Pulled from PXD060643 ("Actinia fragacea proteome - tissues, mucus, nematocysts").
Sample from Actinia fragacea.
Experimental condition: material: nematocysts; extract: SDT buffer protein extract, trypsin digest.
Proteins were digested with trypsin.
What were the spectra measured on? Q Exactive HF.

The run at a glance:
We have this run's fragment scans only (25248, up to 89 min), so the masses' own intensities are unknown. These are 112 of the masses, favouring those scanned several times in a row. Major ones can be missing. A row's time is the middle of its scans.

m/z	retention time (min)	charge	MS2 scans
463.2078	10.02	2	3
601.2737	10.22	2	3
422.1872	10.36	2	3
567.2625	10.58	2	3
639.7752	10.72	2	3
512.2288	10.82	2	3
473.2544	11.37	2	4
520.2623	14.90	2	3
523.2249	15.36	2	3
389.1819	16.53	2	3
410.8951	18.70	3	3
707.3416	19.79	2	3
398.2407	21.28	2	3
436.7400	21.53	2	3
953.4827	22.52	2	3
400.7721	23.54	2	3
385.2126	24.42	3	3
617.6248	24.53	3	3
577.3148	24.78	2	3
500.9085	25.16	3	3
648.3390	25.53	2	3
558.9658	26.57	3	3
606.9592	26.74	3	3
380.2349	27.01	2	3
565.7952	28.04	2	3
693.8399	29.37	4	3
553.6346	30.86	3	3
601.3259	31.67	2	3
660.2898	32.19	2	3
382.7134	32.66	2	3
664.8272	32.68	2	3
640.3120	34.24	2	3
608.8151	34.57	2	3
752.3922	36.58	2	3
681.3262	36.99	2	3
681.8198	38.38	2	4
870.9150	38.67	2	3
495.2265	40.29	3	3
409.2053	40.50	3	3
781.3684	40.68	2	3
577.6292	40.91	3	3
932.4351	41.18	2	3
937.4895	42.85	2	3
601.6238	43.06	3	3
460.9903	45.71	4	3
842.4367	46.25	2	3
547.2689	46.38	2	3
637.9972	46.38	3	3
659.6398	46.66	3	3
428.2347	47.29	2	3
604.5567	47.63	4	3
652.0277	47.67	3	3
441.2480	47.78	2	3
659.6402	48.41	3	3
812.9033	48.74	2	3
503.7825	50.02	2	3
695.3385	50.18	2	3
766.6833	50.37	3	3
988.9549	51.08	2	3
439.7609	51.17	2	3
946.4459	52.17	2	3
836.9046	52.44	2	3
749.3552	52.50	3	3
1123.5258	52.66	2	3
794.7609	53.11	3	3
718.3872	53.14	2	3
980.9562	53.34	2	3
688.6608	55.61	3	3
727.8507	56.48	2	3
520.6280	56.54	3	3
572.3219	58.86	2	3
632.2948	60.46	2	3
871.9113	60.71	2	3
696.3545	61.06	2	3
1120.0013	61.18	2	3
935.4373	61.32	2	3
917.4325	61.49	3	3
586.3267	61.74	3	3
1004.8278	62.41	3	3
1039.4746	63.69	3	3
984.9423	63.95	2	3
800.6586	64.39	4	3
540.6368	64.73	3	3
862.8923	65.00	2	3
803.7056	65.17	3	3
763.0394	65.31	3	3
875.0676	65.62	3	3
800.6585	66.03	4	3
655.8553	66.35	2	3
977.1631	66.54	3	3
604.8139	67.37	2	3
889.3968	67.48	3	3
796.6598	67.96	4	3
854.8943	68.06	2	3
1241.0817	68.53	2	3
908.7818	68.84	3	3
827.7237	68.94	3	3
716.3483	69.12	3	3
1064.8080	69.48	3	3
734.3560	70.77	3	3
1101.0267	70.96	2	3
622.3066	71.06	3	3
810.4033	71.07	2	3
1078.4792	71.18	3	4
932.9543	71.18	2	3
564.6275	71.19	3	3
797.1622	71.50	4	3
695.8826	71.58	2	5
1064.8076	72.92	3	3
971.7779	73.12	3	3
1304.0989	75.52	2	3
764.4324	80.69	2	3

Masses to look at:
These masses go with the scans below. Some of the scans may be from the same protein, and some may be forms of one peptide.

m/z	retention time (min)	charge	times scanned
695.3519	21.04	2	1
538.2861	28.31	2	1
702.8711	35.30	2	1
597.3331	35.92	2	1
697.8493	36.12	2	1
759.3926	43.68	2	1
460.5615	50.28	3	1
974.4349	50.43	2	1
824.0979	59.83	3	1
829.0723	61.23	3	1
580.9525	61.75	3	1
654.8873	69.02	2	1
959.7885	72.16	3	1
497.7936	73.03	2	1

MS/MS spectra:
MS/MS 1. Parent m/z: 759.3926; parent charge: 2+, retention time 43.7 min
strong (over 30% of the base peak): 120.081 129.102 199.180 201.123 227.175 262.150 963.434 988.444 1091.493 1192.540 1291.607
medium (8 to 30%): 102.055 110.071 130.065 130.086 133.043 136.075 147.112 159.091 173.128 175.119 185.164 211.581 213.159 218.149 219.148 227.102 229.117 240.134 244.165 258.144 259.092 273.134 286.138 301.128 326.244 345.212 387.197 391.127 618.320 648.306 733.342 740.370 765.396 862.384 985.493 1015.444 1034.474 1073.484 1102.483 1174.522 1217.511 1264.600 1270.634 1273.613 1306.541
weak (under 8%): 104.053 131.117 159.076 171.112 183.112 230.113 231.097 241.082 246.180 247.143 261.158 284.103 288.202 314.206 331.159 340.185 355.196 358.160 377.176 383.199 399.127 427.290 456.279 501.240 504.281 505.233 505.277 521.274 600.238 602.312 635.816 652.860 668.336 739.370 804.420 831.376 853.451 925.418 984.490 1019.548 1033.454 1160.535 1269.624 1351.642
First choice: LLVTGATEDLQDSR (very strong)
Identified fragments: 175.119 [y(1)]; 262.150 [y(2)]; 377.176 [y(3)]; 505.233 [y(4)]; 618.320 [y(5)]; 733.342 [y(6)]; 862.384 [y(7)]; 963.434 [y(8)]; 1034.474 [y(9)]; 1091.493 [y(10)]; 1192.540 [y(11)]; 1291.607 [y(12)]; 227.175 [b(2)]; 326.244 [b(3)]; 427.290 [b(4)]; 1073.484 [y(10)-H2O]; 1174.522 [y(11)-H2O]; 199.180 [a(2)]; 159.076 [internal-TG]; 173.128 [internal-VT-CO]; 183.112 [internal-VT-H2O]; 185.164 [internal-LV-CO]; 201.123 [internal-VT]; 213.159 [internal-LV]; 229.117 [internal-DL]; 230.113 [internal-TGA]; 231.097 [internal-TE]; 240.134 [internal-VTG-H2O]; 258.144 [internal-VTG]; 314.206 [internal-LVT]; 331.159 [internal-TGAT]; 358.160 [internal-EDL]; 102.055 [immonium E]

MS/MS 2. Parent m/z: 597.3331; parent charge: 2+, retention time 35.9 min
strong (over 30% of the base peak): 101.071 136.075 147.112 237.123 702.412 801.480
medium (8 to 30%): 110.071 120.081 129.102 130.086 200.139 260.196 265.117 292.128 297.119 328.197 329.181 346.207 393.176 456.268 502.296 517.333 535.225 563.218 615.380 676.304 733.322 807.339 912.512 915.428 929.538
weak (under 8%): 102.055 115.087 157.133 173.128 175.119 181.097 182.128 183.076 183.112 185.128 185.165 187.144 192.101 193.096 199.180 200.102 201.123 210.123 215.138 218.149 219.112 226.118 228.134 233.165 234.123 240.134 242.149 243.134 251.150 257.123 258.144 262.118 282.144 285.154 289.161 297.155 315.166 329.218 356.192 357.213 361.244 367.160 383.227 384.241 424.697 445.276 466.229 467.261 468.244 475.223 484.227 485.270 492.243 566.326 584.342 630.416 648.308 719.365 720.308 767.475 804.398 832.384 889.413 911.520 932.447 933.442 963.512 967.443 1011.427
First choice: TYQVSLGVQAK (very strong)
Identified fragments: 147.112 [y(1)]; 218.149 [y(2)]; 346.207 [y(3)]; 445.276 [y(4)]; 502.296 [y(5)]; 615.380 [y(6)]; 702.412 [y(7)]; 801.480 [y(8)]; 929.538 [y(9)]; 265.117 [b(2)]; 393.176 [b(3)]; 492.243 [b(4)]; 129.102 [y(1)-H2O]; 130.086 [y(1)-NH3]; 200.139 [y(2)-H2O]; 201.123 [y(2)-NH3]; 328.197 [y(3)-H2O]; 329.181 [y(3)-NH3]; 485.270 [y(5)-NH3]; 911.520 [y(9)-H2O]; 912.512 [y(9)-NH3]; 456.268 [y(9)-H2O^2]; 237.123 [a(2)]; 200.102 [internal-QA]; 228.134 [internal-QV]; 240.134 [internal-SLG-H2O]; 258.144 [internal-SLG]; 285.154 [internal-GVQ]; 292.128 [internal-YQ]; 297.155 [internal-QVS-H2O]; 315.166 [internal-QVS]; 356.192 [internal-GVQA]; 357.213 [internal-VSLG]; 101.071 [immonium Q]; 136.075 [immonium Y]

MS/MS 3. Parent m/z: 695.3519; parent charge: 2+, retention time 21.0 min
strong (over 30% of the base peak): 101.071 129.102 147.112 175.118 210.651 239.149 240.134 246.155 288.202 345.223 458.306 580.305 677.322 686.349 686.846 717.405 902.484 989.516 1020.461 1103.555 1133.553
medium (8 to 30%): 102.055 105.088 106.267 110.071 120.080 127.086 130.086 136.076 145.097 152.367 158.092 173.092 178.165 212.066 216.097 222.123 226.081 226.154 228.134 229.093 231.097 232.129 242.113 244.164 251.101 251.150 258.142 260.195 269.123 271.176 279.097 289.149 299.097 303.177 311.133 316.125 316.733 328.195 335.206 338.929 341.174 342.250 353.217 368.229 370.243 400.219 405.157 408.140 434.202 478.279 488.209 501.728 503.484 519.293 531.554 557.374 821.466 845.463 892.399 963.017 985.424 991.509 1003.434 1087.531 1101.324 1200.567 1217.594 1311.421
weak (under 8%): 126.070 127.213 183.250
First choice: ATNNSGQC(+57.02)VIVAR (very strong)
Identified fragments: 175.118 [y(1)]; 246.155 [y(2)]; 345.223 [y(3)]; 458.306 [y(4)]; 557.374 [y(5)]; 717.405 [y(6)]; 845.463 [y(7)]; 902.484 [y(8)]; 989.516 [y(9)]; 1103.555 [y(10)]; 1217.594 [y(11)]; 173.092 [b(2)]; 488.209 [b(5)]; 158.092 [y(1)-NH3]; 328.195 [y(3)-NH3]; 1200.567 [y(11)-NH3]; 269.123 [b(3)-H2O]; 145.097 [a(2)]; 316.125 [internal-NNS]; 101.071 [immonium Q]

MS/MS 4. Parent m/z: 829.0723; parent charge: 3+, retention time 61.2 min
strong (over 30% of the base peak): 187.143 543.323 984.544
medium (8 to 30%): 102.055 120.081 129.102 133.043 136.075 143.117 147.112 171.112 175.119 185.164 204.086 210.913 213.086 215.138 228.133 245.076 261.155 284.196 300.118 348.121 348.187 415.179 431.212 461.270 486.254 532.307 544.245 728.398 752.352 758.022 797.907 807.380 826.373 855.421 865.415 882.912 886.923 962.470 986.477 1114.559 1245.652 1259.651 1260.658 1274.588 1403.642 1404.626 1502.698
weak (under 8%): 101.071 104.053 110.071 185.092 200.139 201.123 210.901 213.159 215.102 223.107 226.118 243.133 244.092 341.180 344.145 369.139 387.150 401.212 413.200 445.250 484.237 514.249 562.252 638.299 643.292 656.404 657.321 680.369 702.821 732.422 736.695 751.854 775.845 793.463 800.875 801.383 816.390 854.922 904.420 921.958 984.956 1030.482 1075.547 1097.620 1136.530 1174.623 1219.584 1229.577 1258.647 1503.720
First choice: GLEDVEIVQVEC(+57.02)GGMHTVALSNK (very strong)
Identified fragments: 147.112 [y(1)]; 261.155 [y(2)]; 348.187 [y(3)]; 461.270 [y(4)]; 532.307 [y(5)]; 732.422 [y(7)]; 1114.559 [y(11)]; 1274.588 [y(12)]; 1403.642 [y(13)]; 1502.698 [y(14)]; 751.854 [y(14)^2]; 865.415 [y(16)^2]; 921.958 [y(17)^2]; 986.477 [y(18)^2]; 171.112 [b(2)]; 415.179 [b(4)]; 514.249 [b(5)]; 643.292 [b(6)]; 129.102 [y(1)-H2O]; 807.380 [y(15)-NH3^2]; 143.117 [a(2)]; 486.254 [a(5)]; 284.196 [internal-VAL]; 344.145 [internal-EDV]; 101.071 [immonium Q]; 102.055 [immonium E]; 104.053 [immonium M]; 110.071 [immonium H]; 133.043 [immonium C(cam)]

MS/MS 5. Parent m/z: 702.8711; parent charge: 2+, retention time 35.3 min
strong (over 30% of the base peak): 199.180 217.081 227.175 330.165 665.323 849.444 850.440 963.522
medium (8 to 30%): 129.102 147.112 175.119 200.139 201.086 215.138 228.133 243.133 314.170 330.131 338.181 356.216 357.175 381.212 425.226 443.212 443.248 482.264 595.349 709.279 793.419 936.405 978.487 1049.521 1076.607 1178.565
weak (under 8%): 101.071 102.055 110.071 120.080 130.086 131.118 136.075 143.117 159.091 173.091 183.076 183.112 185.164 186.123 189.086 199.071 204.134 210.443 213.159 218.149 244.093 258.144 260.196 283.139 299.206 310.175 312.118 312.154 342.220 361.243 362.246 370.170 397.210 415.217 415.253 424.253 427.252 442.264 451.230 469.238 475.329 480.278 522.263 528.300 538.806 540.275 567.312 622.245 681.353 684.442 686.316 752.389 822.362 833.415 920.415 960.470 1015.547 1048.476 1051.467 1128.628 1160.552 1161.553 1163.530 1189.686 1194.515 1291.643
First choice: ILEAEPANSVAYK (very strong)
Identified fragments: 147.112 [y(1)]; 310.175 [y(2)]; 381.212 [y(3)]; 480.278 [y(4)]; 567.312 [y(5)]; 681.353 [y(6)]; 752.389 [y(7)]; 849.444 [y(8)]; 425.226 [y(8)^2]; 978.487 [y(9)]; 1049.521 [y(10)]; 1178.565 [y(11)]; 1291.643 [y(12)]; 227.175 [b(2)]; 356.216 [b(3)]; 427.252 [b(4)]; 129.102 [y(1)-H2O]; 130.086 [y(1)-NH3]; 960.470 [y(9)-H2O]; 1160.552 [y(11)-H2O]; 199.180 [a(2)]; 258.144 [internal-SVA]; 283.139 [internal-PAN]; 312.118 [internal-EAE-H2O]; 314.170 [internal-LEA]; 330.131 [internal-EAE]; 370.170 [internal-PANS]; 443.212 [internal-LEAE]; 469.238 [internal-PANSV]; 540.275 [internal-PANSVA]; 102.055 [immonium E]; 136.075 [immonium Y]; 1161.553 [y(11)-H2O 13C]
Probably co-isolated: SELLLGKPTEYR (2+, m/z 703.39): 175.119 [y(1)]; 217.081 [b(2)]; 330.165 [b(3)]; 338.181 [y(2)]; 443.248 [b(4)]; 665.323 [y(5)]; 793.419 [y(6)]; 850.440 [y(7)]; 963.522 [y(8)]; 1076.607 [y(9)]; 1189.686 [y(10)]

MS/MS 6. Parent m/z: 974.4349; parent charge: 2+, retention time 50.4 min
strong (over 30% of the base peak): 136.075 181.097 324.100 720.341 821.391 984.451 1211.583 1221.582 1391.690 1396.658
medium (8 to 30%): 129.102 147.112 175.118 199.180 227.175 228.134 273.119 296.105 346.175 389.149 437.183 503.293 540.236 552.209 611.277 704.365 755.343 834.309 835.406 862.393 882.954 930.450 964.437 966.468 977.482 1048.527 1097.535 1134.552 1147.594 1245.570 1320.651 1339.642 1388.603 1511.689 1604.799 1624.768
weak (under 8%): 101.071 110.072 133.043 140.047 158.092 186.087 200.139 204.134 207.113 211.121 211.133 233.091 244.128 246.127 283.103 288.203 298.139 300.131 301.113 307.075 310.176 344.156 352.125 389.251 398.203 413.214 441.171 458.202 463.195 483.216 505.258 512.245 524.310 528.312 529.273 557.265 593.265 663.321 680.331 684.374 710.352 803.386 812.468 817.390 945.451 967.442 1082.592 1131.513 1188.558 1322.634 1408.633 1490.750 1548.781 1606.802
First choice: YC(+57.02)LDGQNIYTGC(+57.02)NTLR (very strong)
Identified fragments: 175.118 [y(1)]; 288.203 [y(2)]; 389.251 [y(3)]; 503.293 [y(4)]; 663.321 [y(5)]; 720.341 [y(6)]; 821.391 [y(7)]; 984.451 [y(8)]; 1097.535 [y(9)]; 1211.583 [y(10)]; 1339.642 [y(11)]; 1396.658 [y(12)]; 1511.689 [y(13)]; 1624.768 [y(14)]; 324.100 [b(2)]; 437.183 [b(3)]; 552.209 [b(4)]; 158.092 [y(1)-NH3]; 803.386 [y(7)-H2O]; 834.309 [b(7)-NH3]; 296.105 [a(2)]; 186.087 [internal-GQ]; 200.139 [internal-NI-CO]; 228.134 [internal-NI]; 300.131 [internal-GQN]; 301.113 [internal-DGQ]; 389.149 [internal-C(+57.02)LD]; 413.214 [internal-GQNI]; 101.071 [immonium Q]; 133.043 [immonium C(cam)]; 136.075 [immonium Y]
Probably co-isolated: ASNAGGVAVSGLEMSQNSLR (2+, m/z 974.48): 273.119 [b(3)]; 344.156 [b(4)]; 557.265 [b(7)]; 704.365 [y(6)]; 835.406 [y(7)]; 1134.552 [y(10)]; 1221.582 [y(11)]; 1320.651 [y(12)]; 1391.690 [y(13)]; 1490.750 [y(14)]; 1604.799 [y(16)]

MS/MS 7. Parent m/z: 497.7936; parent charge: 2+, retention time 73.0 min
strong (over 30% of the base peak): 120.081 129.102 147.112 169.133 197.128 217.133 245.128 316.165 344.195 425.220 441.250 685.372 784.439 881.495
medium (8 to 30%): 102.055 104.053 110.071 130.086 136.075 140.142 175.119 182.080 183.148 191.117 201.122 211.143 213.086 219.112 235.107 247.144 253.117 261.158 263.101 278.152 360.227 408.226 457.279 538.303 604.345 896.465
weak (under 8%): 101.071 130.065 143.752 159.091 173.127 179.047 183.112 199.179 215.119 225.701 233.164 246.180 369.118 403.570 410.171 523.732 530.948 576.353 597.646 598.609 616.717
First choice: IPVFLFMK (very strong)
Identified fragments: 147.112 [y(1)]; 278.152 [y(2)]; 425.220 [y(3)]; 538.303 [y(4)]; 685.372 [y(5)]; 784.439 [y(6)]; 881.495 [y(7)]; 441.250 [y(7)^2]; 211.143 [b(2)]; 457.279 [b(4)]; 129.102 [y(1)-H2O]; 130.086 [y(1)-NH3]; 183.148 [a(2)]; 169.133 [internal-PV-CO]; 197.128 [internal-PV]; 233.164 [internal-FL-CO]; 247.144 [internal-VF]; 261.158 [internal-FL]; 344.195 [internal-PVF]; 360.227 [internal-VFL]; 408.226 [internal-FLF]; 604.345 [internal-PVFLF]; 104.053 [immonium M]; 120.081 [immonium F]

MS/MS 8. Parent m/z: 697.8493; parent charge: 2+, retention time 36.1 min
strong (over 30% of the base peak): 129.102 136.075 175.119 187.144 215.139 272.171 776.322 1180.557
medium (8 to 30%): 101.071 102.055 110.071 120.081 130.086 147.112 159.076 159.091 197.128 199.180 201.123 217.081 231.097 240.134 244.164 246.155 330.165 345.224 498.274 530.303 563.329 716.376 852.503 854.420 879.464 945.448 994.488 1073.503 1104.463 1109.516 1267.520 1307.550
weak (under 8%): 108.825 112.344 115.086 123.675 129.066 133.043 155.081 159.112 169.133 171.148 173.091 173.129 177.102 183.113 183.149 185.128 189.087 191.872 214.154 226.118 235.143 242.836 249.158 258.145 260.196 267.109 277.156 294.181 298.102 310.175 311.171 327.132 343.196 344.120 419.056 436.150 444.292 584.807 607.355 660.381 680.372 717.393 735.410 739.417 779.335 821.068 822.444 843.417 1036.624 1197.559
First choice: TIADDGSQYVVAR (very strong)
Identified fragments: 175.119 [y(1)]; 246.155 [y(2)]; 345.224 [y(3)]; 444.292 [y(4)]; 607.355 [y(5)]; 735.410 [y(6)]; 822.444 [y(7)]; 879.464 [y(8)]; 994.488 [y(9)]; 1109.516 [y(10)]; 1180.557 [y(11)]; 215.139 [b(2)]; 197.128 [b(2)-H2O]; 187.144 [a(2)]; 101.071 [immonium Q]; 136.075 [immonium Y]

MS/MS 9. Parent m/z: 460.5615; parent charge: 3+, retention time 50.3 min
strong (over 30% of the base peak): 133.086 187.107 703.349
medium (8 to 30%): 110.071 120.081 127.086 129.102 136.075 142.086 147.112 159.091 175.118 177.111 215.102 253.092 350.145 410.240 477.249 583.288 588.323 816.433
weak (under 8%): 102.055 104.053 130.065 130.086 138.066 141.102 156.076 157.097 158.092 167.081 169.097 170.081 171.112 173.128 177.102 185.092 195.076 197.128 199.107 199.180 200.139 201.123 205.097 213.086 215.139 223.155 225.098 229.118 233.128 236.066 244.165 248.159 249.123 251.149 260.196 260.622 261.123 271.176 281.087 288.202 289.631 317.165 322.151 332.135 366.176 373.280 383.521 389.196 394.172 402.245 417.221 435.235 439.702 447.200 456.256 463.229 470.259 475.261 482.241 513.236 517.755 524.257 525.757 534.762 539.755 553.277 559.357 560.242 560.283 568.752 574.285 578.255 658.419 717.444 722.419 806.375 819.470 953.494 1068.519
First choice: DVPDHIDWNIR (very strong)
Identified fragments: 175.118 [y(1)]; 288.202 [y(2)]; 402.245 [y(3)]; 588.323 [y(4)]; 703.349 [y(5)]; 816.433 [y(6)]; 953.494 [y(7)]; 477.249 [y(7)^2]; 1068.519 [y(8)]; 534.762 [y(8)^2]; 583.288 [y(9)^2]; 389.196 [y(9)^3]; 215.102 [b(2)]; 158.092 [y(1)-NH3]; 271.176 [y(2)-NH3]; 525.757 [y(8)-H2O^2]; 574.285 [y(9)-H2O^2]; 187.107 [a(2)]; 185.092 [internal-PD-CO]; 197.128 [internal-VP]; 201.123 [internal-ID-CO]; 213.086 [internal-PD]; 223.155 [internal-HI-CO]; 225.098 [internal-DH-CO]; 229.118 [internal-ID]; 251.149 [internal-HI]; 253.092 [internal-DH]; 350.145 [internal-PDH]; 366.176 [internal-DHI]; 463.229 [internal-PDHI]; 578.255 [internal-PDHID]; 110.071 [immonium H]; 159.091 [immonium W]

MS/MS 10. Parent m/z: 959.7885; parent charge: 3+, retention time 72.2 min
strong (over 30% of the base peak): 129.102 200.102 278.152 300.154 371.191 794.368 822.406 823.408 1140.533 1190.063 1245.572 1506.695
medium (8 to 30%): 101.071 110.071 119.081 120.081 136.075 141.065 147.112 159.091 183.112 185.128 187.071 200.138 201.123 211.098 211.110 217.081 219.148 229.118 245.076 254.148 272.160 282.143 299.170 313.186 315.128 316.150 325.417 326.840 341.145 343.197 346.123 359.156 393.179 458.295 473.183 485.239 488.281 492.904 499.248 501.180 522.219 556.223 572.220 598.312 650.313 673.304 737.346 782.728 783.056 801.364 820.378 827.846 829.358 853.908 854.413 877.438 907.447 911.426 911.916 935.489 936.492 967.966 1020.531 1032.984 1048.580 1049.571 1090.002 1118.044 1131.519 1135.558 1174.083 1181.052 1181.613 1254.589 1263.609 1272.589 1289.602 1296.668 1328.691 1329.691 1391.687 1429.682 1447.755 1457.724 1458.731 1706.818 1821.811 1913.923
First choice: ADIAQVTDELDSLDQQDLIGSKEDMK (strong)
Identified fragments: 147.112 [y(1)]; 278.152 [y(2)]; 393.179 [y(3)]; 522.219 [y(4)]; 650.313 [y(5)]; 737.346 [y(6)]; 794.368 [y(7)]; 907.447 [y(8)]; 1020.531 [y(9)]; 1135.558 [y(10)]; 1263.609 [y(11)]; 1391.687 [y(12)]; 1506.695 [y(13)]; 1706.818 [y(15)]; 853.908 [y(15)^2]; 911.426 [y(16)^2]; 967.966 [y(17)^2]; 1090.002 [y(19)^2]; 1140.533 [y(20)^2]; 1190.063 [y(21)^2]; 1289.602 [y(23)^2]; 187.071 [b(2)]; 300.154 [b(3)]; 371.191 [b(4)]; 499.248 [b(5)]; 598.312 [b(6)]; 129.102 [y(1)-H2O]; 1131.519 [y(20)-H2O^2]; 1181.052 [y(21)-H2O^2]; 1245.572 [y(22)-NH3^2]; 282.143 [b(3)-H2O]; 272.160 [a(3)]; 343.197 [a(4)]; 183.112 [internal-VT-H2O]; 185.128 [internal-IA]; 200.102 [internal-AQ]; 201.123 [internal-VT]; 217.081 [internal-TD]; 229.118 [internal-DI]; 245.076 [internal-DE]; 299.170 [internal-AQV]; 313.186 [internal-IAQ]; 316.150 [internal-VTD]; 346.123 [internal-TDE]; 473.183 [internal-DELD]; 101.071 [immonium Q]; 854.413 [y(15)^2 13C]

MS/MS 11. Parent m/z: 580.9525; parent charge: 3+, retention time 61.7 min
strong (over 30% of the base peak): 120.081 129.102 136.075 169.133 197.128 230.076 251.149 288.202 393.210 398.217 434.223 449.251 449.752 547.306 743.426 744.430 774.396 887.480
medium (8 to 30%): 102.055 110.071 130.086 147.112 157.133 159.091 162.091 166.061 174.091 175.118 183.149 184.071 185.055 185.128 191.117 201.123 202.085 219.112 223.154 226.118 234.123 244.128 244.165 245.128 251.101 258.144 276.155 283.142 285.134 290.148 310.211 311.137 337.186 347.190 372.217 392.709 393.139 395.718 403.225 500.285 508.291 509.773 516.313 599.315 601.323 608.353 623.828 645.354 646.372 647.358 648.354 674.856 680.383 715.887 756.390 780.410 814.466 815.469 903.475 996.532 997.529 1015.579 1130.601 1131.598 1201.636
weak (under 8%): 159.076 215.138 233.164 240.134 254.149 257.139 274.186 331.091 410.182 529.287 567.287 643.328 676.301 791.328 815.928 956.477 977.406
First choice: NDYFADKVE(+14.02)ELDLR (very weak); or NDYFADK(+14.02)VEELDLR (very weak)
The peaks do not settle the modification site.
Identified fragments (first sequence): 175.118 [y(1)]; 288.202 [y(2)]; 403.225 [y(3)]; 516.313 [y(4)]; 645.354 [y(5)]; 887.480 [y(7)]; 1015.579 [y(8)]; 508.291 [y(8)^2]; 1130.601 [y(9)]; 1201.636 [y(10)]; 601.323 [y(10)^2]; 674.856 [y(11)^2]; 756.390 [y(12)^2]; 230.076 [b(2)]; 393.139 [b(3)]; 202.085 [a(2)]; 102.055 [immonium E]; 120.081 [immonium F]; 136.075 [immonium Y]; 1131.598 [y(9) 13C]

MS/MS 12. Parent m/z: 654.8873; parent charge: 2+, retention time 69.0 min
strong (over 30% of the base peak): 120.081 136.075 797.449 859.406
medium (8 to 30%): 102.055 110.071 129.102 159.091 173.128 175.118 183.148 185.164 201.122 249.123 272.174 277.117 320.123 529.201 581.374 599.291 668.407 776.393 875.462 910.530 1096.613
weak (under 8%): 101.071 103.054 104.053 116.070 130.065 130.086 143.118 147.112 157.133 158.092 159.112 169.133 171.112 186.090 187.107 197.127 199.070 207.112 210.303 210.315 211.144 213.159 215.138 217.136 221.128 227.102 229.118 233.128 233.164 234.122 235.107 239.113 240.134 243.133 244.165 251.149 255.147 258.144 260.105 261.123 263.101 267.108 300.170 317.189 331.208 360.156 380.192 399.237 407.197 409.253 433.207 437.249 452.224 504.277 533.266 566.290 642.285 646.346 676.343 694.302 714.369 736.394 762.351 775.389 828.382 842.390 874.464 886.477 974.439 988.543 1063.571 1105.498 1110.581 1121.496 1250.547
First choice: LVWIESPVLPR (very strong)
Identified fragments: 175.118 [y(1)]; 272.174 [y(2)]; 581.374 [y(5)]; 668.407 [y(6)]; 797.449 [y(7)]; 910.530 [y(8)]; 1096.613 [y(9)]; 213.159 [b(2)]; 399.237 [b(3)]; 158.092 [y(1)-NH3]; 255.147 [y(2)-NH3]; 185.164 [a(2)]; 102.055 [immonium E]; 159.091 [immonium W]

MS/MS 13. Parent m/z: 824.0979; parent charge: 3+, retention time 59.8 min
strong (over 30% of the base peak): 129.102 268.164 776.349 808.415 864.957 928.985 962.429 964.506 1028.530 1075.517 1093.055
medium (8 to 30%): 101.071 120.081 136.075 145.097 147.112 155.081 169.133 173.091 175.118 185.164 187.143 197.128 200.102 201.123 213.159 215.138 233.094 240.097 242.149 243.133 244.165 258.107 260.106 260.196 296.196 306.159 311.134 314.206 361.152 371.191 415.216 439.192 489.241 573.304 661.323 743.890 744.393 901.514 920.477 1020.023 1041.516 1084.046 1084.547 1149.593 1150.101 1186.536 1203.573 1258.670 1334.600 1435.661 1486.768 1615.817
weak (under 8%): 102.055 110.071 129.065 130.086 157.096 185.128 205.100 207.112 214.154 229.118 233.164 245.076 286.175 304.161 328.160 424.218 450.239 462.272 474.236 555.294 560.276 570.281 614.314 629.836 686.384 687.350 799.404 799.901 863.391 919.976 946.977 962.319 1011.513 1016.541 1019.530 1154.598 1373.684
First choice: ATIEQAQIELDELDRTQQQLK (very strong)
Identified fragments: 147.112 [y(1)]; 260.196 [y(2)]; 901.514 [y(7)]; 1016.541 [y(8)]; 1258.670 [y(10)]; 629.836 [y(10)^2]; 1373.684 [y(11)]; 687.350 [y(11)^2]; 1486.768 [y(12)]; 743.890 [y(12)^2]; 1615.817 [y(13)]; 808.415 [y(13)^2]; 864.957 [y(14)^2]; 928.985 [y(15)^2]; 964.506 [y(16)^2]; 1028.530 [y(17)^2]; 1093.055 [y(18)^2]; 1149.593 [y(19)^2]; 173.091 [b(2)]; 286.175 [b(3)]; 415.216 [b(4)]; 614.314 [b(6)]; 129.102 [y(1)-H2O]; 130.086 [y(1)-NH3]; 799.404 [y(13)-H2O^2]; 799.901 [y(13)-NH3^2]; 919.976 [y(15)-H2O^2]; 920.477 [y(15)-NH3^2]; 1019.530 [y(17)-H2O^2]; 1020.023 [y(17)-NH3^2]; 1084.046 [y(18)-H2O^2]; 1084.547 [y(18)-NH3^2]; 155.081 [b(2)-H2O]; 268.164 [b(3)-H2O]; 145.097 [a(2)]; 328.160 [internal-QAQ]; 371.191 [internal-IEQ]; 101.071 [immonium Q]; 102.055 [immonium E]; 744.393 [y(12)^2 13C]; 1150.101 [y(19)^2 13C]
Probably co-isolated: LVTMQIWDTAGQER (2+, m/z 824.41): 175.118 [y(1)]; 213.159 [b(2)]; 304.161 [y(2)]; 314.206 [b(3)]; 489.241 [y(4)]; 560.276 [y(5)]; 573.304 [b(5)]; 661.323 [y(6)]; 686.384 [b(6)]; 776.349 [y(7)]; 962.429 [y(8)]; 1075.517 [y(9)]; 1203.573 [y(10)]; 1334.600 [y(11)]; 1435.661 [y(12)]

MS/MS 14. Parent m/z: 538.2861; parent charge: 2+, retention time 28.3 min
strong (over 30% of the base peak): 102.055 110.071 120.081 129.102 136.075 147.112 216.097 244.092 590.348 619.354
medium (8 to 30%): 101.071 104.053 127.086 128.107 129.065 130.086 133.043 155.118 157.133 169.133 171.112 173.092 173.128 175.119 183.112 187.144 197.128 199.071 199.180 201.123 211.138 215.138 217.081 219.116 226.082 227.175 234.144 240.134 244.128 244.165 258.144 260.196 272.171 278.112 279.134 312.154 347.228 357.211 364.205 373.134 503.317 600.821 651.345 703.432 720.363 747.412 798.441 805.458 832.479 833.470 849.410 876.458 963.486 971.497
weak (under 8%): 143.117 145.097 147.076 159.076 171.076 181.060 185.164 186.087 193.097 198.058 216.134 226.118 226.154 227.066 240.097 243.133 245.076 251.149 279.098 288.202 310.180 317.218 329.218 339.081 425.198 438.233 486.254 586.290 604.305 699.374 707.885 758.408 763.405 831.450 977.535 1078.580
First choice: NEEISGVISK (very strong)
Identified fragments: 147.112 [y(1)]; 234.144 [y(2)]; 347.228 [y(3)]; 503.317 [y(5)]; 590.348 [y(6)]; 703.432 [y(7)]; 832.479 [y(8)]; 244.092 [b(2)]; 373.134 [b(3)]; 129.102 [y(1)-H2O]; 130.086 [y(1)-NH3]; 216.134 [y(2)-H2O]; 329.218 [y(3)-H2O]; 226.082 [b(2)-H2O]; 227.066 [b(2)-NH3]; 216.097 [a(2)]; 226.118 [internal-SGV-H2O]; 240.134 [internal-ISG-H2O]; 244.128 [internal-SGV]; 258.144 [internal-ISG]; 357.211 [internal-ISGV]; 102.055 [immonium E]

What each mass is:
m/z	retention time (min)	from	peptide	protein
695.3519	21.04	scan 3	ATNNSGQC(+57.02)VIVAR	Titin-like isoform X1 (A0A6P8HUC3)
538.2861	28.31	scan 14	NEEISGVISK	Tumor susceptibility gene 101 protein-like isoform X1 (A0A6P8I4Z5)
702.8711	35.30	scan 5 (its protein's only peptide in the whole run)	ILEAEPANSVAYK	ER membrane protein complex subunit 2 (A0A6P8IIZ3) (rests on one peptide)
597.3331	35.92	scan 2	TYQVSLGVQAK	Tropomyosin-1-like (A0A6P8J928)
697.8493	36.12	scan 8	TIADDGSQYVVAR	Titin-like isoform X1 (A0A6P8HUC3)
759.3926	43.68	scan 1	LLVTGATEDLQDSR	Titin-like isoform X1 (A0A6P8HUC3)
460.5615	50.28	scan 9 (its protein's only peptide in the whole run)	DVPDHIDWNIR	Digestive cysteine proteinase 2-like (A0A6P8H074) (rests on one peptide)
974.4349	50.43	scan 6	YC(+57.02)LDGQNIYTGC(+57.02)NTLR	Polypyrimidine tract-binding protein 2-like (A0A6P8IEJ1)
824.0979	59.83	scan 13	ATIEQAQIELDELDRTQQQLK	Tumor susceptibility gene 101 protein-like isoform X1 (A0A6P8I4Z5)
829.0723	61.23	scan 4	GLEDVEIVQVEC(+57.02)GGMHTVALSNK	Regulator of chromosome condensation-like (A0A6P8HUH7)
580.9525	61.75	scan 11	NDYFADKVE(+14.02)ELDLR (only a guess)	Tropomyosin-1-like (A0A6P8J928), if the peptide is right
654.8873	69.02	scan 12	LVWIESPVLPR	Titin-like isoform X1 (A0A6P8HUC3)
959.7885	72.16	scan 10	ADIAQVTDELDSLDQQDLIGSKEDMK	Cytohesin-1-like (A0A6P8I142)
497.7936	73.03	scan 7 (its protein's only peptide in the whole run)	IPVFLFMK	Retinol dehydrogenase 12-like isoform X1 (A0A6P8ICM2) (rests on one peptide)

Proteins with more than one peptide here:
- Scans 1, 3, 8 and 12: 4 peptides of Titin-like isoform X1 (LOC116296175, A0A6P8HUC3, Actinia tenebrosa). These scans cover residues 367-380, 439-451, 539-549 and 3547-3559 of its 3754 residues.
- Scans 13 and 14: 2 peptides of Tumor susceptibility gene 101 protein-like isoform X1 (LOC116298596, A0A6P8I4Z5, Actinia tenebrosa). These scans cover residues 281-301 and 332-341 of its 429 residues.